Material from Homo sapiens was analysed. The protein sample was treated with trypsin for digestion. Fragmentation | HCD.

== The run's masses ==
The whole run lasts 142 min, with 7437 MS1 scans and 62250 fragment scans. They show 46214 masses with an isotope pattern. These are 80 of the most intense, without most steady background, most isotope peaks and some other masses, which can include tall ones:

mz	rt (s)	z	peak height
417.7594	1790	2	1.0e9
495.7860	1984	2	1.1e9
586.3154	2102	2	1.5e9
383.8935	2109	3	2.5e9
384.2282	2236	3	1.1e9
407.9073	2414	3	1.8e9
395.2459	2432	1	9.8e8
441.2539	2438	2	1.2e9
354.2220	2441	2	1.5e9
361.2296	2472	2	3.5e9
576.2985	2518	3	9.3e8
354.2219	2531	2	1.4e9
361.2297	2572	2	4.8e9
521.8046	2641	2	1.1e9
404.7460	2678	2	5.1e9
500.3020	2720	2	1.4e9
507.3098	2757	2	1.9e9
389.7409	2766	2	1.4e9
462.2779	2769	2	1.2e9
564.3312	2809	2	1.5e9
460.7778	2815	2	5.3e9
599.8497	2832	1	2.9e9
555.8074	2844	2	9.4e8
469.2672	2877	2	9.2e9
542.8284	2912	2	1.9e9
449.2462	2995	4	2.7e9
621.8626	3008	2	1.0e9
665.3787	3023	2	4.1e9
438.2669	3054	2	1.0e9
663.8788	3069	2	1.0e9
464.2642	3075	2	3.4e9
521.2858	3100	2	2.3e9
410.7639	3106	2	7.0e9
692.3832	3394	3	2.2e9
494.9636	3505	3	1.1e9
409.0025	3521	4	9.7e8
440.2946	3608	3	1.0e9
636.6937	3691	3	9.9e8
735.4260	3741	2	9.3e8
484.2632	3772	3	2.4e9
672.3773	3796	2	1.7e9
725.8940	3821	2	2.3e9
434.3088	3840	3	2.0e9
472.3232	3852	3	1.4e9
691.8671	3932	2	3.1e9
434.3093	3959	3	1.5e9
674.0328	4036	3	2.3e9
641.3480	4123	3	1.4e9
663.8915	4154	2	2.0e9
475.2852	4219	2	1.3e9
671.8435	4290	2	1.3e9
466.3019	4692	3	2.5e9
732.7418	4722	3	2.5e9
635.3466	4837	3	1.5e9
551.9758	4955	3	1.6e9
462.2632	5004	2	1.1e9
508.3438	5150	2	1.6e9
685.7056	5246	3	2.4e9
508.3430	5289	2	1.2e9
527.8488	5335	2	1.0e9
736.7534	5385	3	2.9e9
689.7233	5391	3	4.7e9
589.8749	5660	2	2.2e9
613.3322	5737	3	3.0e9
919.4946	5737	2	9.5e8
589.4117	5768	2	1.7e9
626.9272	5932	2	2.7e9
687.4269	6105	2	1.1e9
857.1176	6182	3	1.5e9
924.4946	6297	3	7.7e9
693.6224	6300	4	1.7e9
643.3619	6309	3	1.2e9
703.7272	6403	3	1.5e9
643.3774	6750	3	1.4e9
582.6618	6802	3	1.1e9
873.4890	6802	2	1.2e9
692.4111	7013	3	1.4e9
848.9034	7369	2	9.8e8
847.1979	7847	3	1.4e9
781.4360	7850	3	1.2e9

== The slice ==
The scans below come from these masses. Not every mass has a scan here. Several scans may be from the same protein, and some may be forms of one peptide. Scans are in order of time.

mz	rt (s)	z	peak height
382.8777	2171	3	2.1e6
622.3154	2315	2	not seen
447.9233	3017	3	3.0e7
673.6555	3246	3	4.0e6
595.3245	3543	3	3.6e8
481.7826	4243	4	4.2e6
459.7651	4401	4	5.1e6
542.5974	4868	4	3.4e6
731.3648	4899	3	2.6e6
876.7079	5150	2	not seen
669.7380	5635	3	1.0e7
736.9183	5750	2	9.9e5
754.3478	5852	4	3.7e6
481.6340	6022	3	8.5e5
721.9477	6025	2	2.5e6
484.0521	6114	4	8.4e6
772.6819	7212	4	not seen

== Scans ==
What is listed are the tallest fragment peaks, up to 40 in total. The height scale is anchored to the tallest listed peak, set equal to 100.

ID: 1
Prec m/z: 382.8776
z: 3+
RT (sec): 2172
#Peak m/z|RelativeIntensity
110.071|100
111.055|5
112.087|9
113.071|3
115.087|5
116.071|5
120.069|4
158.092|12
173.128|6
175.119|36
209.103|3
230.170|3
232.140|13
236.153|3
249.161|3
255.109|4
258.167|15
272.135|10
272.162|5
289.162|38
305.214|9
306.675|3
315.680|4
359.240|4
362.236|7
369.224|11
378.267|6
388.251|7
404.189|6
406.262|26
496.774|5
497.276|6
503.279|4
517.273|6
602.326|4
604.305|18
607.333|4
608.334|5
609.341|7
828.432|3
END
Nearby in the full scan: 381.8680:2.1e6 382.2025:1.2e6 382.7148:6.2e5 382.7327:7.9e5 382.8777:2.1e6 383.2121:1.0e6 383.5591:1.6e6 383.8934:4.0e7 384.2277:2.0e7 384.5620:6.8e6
Possible identities:
1. [TMTpro]-THSLDNR (firm)
Protein: Serine/threonine-protein kinase LMTK2 (LMTK2, Q8IWU2) (or a close relative)
Annotated peaks: immonium H 110.07; immonium R-NH3 112.09; y1-NH3 158.09; y1 175.12; y2-NH3 272.14; b2 2+ 272.16; y2 289.16; intact tag 305.21; b3-H2O 2+ 306.68; b3 2+ 315.68; a1 378.27; y3 404.19; b1 406.26; y4 517.27; y5 604.31

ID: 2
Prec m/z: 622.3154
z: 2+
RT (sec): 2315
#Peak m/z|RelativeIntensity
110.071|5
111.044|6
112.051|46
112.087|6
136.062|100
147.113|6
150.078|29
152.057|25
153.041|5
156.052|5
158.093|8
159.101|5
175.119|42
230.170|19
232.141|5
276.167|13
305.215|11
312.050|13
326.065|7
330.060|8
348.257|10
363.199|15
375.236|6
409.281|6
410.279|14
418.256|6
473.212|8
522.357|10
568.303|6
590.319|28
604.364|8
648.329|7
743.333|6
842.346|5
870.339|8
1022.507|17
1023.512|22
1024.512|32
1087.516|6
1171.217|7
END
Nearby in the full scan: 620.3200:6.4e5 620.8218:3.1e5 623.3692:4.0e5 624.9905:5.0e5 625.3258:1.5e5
Possible identities: unknown

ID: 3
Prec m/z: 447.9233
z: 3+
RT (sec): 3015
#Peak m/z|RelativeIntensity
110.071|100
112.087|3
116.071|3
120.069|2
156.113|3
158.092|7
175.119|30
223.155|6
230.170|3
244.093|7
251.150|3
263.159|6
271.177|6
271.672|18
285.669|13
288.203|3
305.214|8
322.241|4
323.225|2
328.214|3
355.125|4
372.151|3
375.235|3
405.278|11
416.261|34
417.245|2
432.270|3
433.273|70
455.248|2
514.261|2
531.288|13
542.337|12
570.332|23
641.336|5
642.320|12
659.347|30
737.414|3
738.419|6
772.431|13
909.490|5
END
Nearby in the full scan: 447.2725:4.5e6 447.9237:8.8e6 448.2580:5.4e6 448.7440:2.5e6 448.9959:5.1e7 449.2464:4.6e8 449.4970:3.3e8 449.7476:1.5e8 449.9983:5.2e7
Possible identities:
1. [TMTpro]-QHIQDGALR (firm)
Protein: Mannosyl-oligosaccharide glucosidase (MOGS, Q13724)
Annotated peaks: immonium H 110.07; immonium R-NH3 112.09; y1-NH3 158.09; y1 175.12; internal-HI-CO 223.16; internal-QD 244.09; internal-HI 251.15; y2-NH3 271.18; b2 2+ 285.67; y2 288.20; intact tag 305.21; internal-QDGA 372.15; a1 405.28; y4 416.26; b1 433.27; y8 2+ 455.25; y5-NH3 514.26; y5 531.29; a2 542.34; b2 570.33; y6-H2O 641.34; y6-NH3 642.32; y6 659.35; y7 772.43; y8 909.49

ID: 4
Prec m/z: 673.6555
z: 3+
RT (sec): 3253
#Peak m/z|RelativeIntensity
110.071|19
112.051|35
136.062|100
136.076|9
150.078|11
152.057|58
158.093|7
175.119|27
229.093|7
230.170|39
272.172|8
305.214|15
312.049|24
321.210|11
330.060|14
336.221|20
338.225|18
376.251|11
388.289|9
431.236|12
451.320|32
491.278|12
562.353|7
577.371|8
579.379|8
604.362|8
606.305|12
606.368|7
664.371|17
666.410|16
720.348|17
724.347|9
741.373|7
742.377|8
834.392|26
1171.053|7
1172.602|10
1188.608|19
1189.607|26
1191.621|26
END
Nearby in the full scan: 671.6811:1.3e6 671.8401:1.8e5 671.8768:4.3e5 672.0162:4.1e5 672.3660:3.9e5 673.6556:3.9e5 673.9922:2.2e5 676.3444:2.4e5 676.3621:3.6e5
Possible identities:
1. [TMTpro]-ADDNNMGNGC[Carbamidomethyl]SQK[TMTpro] (firm)
Protein: Atrial natriuretic peptide-converting enzyme (CORIN, Q9Y5Q5)
Annotated peaks: intact tag 305.21; b1 376.25; y1 451.32; b2 491.28; y2-NH3 562.35; y2 579.38; b3 606.31; y3 666.41; b4 720.35; b5 834.39

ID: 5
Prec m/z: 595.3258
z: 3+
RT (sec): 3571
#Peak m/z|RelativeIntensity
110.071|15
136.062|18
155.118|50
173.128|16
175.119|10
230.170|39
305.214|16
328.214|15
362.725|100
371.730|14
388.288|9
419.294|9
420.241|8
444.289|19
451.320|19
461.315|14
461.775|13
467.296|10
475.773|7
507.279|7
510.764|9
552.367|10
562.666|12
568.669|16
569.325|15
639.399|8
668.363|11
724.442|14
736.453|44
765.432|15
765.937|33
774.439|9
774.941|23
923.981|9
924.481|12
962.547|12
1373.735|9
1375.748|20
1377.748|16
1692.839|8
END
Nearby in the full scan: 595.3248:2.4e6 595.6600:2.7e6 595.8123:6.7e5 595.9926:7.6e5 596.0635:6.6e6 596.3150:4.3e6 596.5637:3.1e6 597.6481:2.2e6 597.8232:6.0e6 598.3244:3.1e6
Possible identities:
1. [TMTpro]-RQFPEYQERAR (speculative)
Protein: Nucleolar protein 4 (NOL4, O94818), if the peptide is right
Annotated peaks: y1 175.12; intact tag 305.21; b1 461.32; b3 736.45; b5 962.55

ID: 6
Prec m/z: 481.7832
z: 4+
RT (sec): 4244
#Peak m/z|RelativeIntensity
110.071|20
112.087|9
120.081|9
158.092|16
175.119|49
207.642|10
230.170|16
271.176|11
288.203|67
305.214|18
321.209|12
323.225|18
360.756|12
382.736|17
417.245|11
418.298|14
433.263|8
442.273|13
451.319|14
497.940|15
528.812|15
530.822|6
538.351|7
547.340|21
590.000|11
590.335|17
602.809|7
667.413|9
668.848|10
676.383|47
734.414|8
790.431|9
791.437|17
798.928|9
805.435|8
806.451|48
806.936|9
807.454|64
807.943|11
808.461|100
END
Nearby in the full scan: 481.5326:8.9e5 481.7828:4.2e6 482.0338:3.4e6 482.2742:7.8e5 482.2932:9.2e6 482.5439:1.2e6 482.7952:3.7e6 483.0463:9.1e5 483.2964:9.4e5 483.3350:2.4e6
Possible identities:
1. [TMTpro]-NRELEEELRK[TMTpro] (tentative)
Protein: C-Jun-amino-terminal kinase-interacting protein 4 (SPAG9, O60271), if the peptide is right
Annotated peaks: immonium R-NH3 112.09; intact tag 305.21; y3 2+ 360.76; y1 451.32; b7 2+ 602.81

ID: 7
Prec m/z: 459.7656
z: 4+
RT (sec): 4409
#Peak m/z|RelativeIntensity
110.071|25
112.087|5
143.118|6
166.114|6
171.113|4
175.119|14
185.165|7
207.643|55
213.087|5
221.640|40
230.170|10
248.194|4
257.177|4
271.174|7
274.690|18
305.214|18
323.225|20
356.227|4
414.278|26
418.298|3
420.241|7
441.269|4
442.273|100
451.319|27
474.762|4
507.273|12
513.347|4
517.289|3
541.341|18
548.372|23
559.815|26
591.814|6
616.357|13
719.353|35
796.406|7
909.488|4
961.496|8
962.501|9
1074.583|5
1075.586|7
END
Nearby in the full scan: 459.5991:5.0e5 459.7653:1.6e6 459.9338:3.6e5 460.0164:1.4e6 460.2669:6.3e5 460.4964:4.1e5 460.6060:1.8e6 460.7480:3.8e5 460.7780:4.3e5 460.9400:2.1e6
Possible identities: none found

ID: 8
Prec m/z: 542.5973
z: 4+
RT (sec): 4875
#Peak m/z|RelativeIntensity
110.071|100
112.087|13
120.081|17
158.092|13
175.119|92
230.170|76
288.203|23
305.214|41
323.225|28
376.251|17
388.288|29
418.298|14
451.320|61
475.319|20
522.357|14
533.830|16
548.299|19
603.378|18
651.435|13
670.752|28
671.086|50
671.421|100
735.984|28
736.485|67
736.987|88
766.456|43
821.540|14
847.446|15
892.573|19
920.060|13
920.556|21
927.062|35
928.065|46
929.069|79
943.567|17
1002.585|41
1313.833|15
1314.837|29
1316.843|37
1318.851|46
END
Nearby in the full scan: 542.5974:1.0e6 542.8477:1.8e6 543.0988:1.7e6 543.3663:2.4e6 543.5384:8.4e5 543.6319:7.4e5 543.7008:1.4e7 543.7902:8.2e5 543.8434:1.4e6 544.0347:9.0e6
Possible identities:
1. [TMTpro]-AVQLK[TMTpro]PRPPQGLVR (good)
Protein: Mannosyl-oligosaccharide glucosidase (MOGS, Q13724)
Annotated peaks: immonium R-NH3 112.09; y1-NH3 158.09; y1 175.12; intact tag 305.21; b1 376.25; b2 475.32; b3 603.38; y7 766.46; y9-NH3 1002.59

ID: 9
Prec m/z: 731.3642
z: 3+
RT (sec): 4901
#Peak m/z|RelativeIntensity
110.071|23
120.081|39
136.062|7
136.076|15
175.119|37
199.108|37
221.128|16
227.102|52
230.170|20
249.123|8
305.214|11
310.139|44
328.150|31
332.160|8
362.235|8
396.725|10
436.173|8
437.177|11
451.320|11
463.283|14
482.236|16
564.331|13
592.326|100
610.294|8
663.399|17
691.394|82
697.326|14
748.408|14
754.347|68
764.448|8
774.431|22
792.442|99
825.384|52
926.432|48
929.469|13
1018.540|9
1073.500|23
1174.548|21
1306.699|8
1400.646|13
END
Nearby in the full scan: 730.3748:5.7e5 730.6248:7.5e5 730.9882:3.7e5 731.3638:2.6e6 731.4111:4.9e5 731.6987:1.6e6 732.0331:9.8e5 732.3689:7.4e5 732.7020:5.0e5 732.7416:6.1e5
Possible identities:
1. [TMTpro]-GTEVTPETFTAGSQGSYR (firm)
Protein: Serine/threonine-protein kinase LMTK2 (LMTK2, Q8IWU2)
Annotated peaks: immonium F 120.08; immonium Y 136.08; y1 175.12; internal-TP 199.11; internal-TF-CO 221.13; internal-PE 227.10; internal-TF 249.12; intact tag 305.21; internal-TPE-H2O 310.14; internal-TPE 328.15; b1 362.24; b2 463.28; y4 482.24; a3 564.33; b3 592.33; y5 610.29; a4 663.40; b4 691.39; y6 697.33; y7 754.35; a5 764.45; b5-H2O 774.43; b5 792.44; y8 825.38; y9 926.43; b7 1018.54; y10 1073.50; y11 1174.55; y13 1400.65

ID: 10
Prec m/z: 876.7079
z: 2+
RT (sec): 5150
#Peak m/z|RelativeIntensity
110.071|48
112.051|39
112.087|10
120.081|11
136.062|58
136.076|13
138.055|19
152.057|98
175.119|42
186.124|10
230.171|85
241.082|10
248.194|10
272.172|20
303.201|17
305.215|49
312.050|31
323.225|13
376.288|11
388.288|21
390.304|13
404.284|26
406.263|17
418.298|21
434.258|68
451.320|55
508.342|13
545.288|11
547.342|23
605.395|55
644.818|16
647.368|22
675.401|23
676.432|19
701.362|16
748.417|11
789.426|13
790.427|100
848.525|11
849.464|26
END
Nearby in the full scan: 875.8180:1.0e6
Possible identities: no confident match

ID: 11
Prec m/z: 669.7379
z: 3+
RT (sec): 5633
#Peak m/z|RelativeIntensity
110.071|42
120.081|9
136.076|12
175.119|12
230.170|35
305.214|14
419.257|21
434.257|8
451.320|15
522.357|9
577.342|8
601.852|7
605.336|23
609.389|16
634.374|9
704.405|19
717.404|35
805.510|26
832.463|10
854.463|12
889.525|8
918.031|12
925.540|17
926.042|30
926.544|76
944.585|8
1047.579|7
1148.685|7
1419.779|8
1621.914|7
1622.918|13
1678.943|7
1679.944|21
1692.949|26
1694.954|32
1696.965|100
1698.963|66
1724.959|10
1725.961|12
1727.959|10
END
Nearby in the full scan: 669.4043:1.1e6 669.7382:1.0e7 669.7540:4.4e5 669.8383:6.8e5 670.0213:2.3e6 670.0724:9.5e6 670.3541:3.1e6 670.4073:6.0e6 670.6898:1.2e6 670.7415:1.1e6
Possible identities:
1. [TMTpro]-NWVQTLRPVSAK[TMTpro] (firm)
Protein: Tripeptidyl-peptidase 2 (TPP2, P29144)
Annotated peaks: intact tag 305.21; b1 419.26; y1 451.32; y2 522.36; a2 577.34; b7 2+ 601.85; b2 605.34; y3 609.39; b3 704.41; y5 805.51; b4 832.46; y6-NH3 944.59

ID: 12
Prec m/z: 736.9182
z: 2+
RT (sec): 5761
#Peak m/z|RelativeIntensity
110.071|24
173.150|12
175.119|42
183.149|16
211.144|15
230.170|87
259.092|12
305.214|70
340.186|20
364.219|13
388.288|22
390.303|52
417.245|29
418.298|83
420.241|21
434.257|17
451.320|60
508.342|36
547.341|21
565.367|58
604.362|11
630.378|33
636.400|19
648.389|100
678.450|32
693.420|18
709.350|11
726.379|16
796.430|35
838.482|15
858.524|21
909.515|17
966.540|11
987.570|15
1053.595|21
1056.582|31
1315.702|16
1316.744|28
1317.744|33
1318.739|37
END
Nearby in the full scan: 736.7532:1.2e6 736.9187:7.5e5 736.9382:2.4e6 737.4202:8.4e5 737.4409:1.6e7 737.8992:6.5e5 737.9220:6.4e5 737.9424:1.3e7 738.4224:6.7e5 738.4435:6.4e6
Possible identities:
1. [TMTpro]-DILTPPDLER (good)
Protein: Pyridine nucleotide-disulfide oxidoreductase domain-containing protein 2 (PYROXD2, Q8N2H3)
Annotated peaks: y1 175.12; intact tag 305.21; y3 417.25; b1 420.24; y6-NH3 709.35; y6 726.38; y9 1053.60; b7 1056.58
Probably mixed in: [TMTpro]-IFLC[Carbamidomethyl]QGK[TMTpro]/2 at m/z 737.44, with y1 451.32; y2 508.34; b2 565.37; y3 636.40; b3 678.45; y4 796.43; b4 838.48; y5 909.52; b5 966.54

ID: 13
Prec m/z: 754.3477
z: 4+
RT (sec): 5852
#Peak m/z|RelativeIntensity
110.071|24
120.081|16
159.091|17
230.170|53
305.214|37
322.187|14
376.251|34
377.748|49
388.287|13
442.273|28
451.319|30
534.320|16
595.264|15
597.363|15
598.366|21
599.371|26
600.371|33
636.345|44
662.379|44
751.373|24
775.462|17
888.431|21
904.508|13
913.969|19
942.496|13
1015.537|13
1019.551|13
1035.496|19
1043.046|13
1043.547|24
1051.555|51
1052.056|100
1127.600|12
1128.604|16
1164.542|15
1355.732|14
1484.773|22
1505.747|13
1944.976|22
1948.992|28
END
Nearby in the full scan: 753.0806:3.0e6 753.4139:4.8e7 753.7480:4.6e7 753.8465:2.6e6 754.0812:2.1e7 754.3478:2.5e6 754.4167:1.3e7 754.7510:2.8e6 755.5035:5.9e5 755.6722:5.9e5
Possible identities:
1. [TMTpro]-HTC[Carbamidomethyl]EQGDGVGPYGWEFHDGLSFGR picked at isotope +2 (good)
Protein: Mannosyl-oligosaccharide glucosidase (MOGS, Q13724)
Annotated peaks: immonium H 110.07; immonium F 120.08; immonium W 159.09; intact tag 305.21; b1 442.27; b8 2+ 595.26; y6 636.35; y7 751.37; y8 888.43; y9 1035.50; y10 1164.54

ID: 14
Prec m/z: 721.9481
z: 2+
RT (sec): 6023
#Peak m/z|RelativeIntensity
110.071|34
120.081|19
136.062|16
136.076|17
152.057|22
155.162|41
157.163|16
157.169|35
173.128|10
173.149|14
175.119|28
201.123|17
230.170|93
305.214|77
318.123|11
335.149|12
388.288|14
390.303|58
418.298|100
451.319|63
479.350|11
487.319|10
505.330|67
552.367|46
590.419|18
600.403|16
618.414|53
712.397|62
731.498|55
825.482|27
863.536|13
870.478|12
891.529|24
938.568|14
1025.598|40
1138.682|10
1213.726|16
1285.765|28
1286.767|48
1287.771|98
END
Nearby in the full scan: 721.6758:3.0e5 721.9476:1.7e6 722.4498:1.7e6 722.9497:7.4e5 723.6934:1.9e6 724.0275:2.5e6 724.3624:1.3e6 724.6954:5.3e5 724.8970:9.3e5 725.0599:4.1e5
Possible identities:
1. [TMTpro]-ISLLC[Carbamidomethyl]TK[TMTpro] (firm)
Protein: Atrial natriuretic peptide-converting enzyme (CORIN, Q9Y5Q5)
Annotated peaks: internal-SL-CO 173.13; internal-SL 201.12; intact tag 305.21; a1 390.30; b1 418.30; y1 451.32; b2-H2O 487.32; b2 505.33; y2 552.37; a3 590.42; b3-H2O 600.40; b3 618.41; y3 712.40; b4 731.50; y4 825.48; a5 863.54; b5 891.53; y5 938.57; y6 1025.60

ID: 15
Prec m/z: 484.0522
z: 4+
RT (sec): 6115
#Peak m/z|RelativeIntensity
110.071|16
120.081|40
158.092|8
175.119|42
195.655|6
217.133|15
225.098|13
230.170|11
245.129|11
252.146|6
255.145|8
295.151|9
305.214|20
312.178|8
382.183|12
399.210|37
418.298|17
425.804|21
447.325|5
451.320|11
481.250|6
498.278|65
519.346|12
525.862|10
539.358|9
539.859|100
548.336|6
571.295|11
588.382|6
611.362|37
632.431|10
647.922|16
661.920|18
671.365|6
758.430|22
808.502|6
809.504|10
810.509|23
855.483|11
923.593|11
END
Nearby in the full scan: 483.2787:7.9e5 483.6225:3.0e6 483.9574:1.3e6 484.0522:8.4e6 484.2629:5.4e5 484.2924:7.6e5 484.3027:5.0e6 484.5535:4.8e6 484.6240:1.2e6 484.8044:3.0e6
Possible identities:
1. [TMTpro]-LK[TMTpro]DLPFIVSHR (firm)
Protein: Tripeptidyl-peptidase 2 (TPP2, P29144)
Annotated peaks: immonium H 110.07; immonium F 120.08; y1-NH3 158.09; y1 175.12; internal-PF-CO 217.13; internal-SH 225.10; internal-PF 245.13; y2-NH3 295.15; intact tag 305.21; y2 312.18; y3-NH3 382.18; y3 399.21; b1 418.30; b2 2+ 425.80; y4-NH3 481.25; y4 498.28; b4 2+ 539.86; internal-K[TMTpro]D 548.34; b5 2+ 588.38; y5 611.36; b6 2+ 661.92; y6 758.43; y7 855.48

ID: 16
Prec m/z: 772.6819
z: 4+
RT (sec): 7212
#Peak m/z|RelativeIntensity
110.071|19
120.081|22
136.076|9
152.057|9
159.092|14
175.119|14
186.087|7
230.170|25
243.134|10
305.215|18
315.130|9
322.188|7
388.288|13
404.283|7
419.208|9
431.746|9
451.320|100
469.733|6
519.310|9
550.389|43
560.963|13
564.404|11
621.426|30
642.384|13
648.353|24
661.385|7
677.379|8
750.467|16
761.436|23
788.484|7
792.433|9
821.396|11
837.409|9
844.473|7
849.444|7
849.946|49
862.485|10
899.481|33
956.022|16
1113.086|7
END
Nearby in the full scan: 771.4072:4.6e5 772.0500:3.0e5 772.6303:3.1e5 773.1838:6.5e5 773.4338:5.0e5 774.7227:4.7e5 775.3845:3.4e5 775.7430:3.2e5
Possible identities:
1. [TMTpro]-VDELTC[Carbamidomethyl]EK[TMTpro]DVLQGELEAVK[TMTpro] (firm)
Protein: C-Jun-amino-terminal kinase-interacting protein 4 (SPAG9, O60271)
Annotated peaks: internal-QG 186.09; internal-EL 243.13; intact tag 305.22; internal-QGE 315.13; b1 404.28; y1 451.32; b2 519.31; y2 550.39; y3 621.43; b3 648.35; internal-EK[TMTpro]D 677.38; y4 750.47; b4 761.44; b8 2+ 792.43; internal-C[Carbamidomethyl]EK[TMTpro]D 837.41; b5-H2O 844.47; b9 2+ 849.95; b5 862.49; b10 2+ 899.48; b11 2+ 956.02; b14 2+ 1113.09

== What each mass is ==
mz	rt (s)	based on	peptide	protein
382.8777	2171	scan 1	[TMTpro]-THSLDNR	LMTK2 (or a close relative)
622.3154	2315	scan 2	no label	-
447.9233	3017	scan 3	[TMTpro]-QHIQDGALR	MOGS
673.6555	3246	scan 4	[TMTpro]-ADDNNMGNGC[Carbamidomethyl]SQK[TMTpro]	CORIN
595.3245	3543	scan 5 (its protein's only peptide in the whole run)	[TMTpro]-RQFPEYQERAR (only a guess)	NOL4, if the peptide is right (rests on one peptide)
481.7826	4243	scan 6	[TMTpro]-NRELEEELRK[TMTpro] (uncertain)	SPAG9, if the peptide is right
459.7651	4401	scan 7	no label	-
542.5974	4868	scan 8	[TMTpro]-AVQLK[TMTpro]PRPPQGLVR	MOGS
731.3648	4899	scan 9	[TMTpro]-GTEVTPETFTAGSQGSYR	LMTK2
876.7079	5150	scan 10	no label	-
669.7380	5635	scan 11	[TMTpro]-NWVQTLRPVSAK[TMTpro]	TPP2
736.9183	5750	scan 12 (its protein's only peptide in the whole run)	[TMTpro]-DILTPPDLER	PYROXD2 (rests on one peptide)
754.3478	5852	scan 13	[TMTpro]-HTC[Carbamidomethyl]EQGDGVGPYGWEFHDGLSFGR picked at isotope +2	MOGS
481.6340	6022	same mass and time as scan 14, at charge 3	[TMTpro]-ISLLC[Carbamidomethyl]TK[TMTpro]	CORIN
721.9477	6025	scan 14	[TMTpro]-ISLLC[Carbamidomethyl]TK[TMTpro]	CORIN
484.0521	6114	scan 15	[TMTpro]-LK[TMTpro]DLPFIVSHR	TPP2
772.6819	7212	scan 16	[TMTpro]-VDELTC[Carbamidomethyl]EK[TMTpro]DVLQGELEAVK[TMTpro]	SPAG9

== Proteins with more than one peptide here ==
- Scans 1 and 9: 2 peptides of Serine/threonine-protein kinase LMTK2 (LMTK2, Q8IWU2). These scans cover residues 876-882 and 1084-1101 of its 1503 residues. 1 of the peptides could also come from a close relative.
- Scans 3, 8 and 13: 3 peptides of Mannosyl-oligosaccharide glucosidase (MOGS, Q13724). These scans cover residues 135-167 and 661-674 of its 837 residues.
- Scans 4 and 14: 2 peptides of Atrial natriuretic peptide-converting enzyme (CORIN, Q9Y5Q5). These scans cover residues 25-37 and 781-787 of its 1042 residues.
- Scans 11 and 15: 2 peptides of Tripeptidyl-peptidase 2 (TPP2, P29144). These scans cover residues 792-803 and 903-913 of its 1249 residues.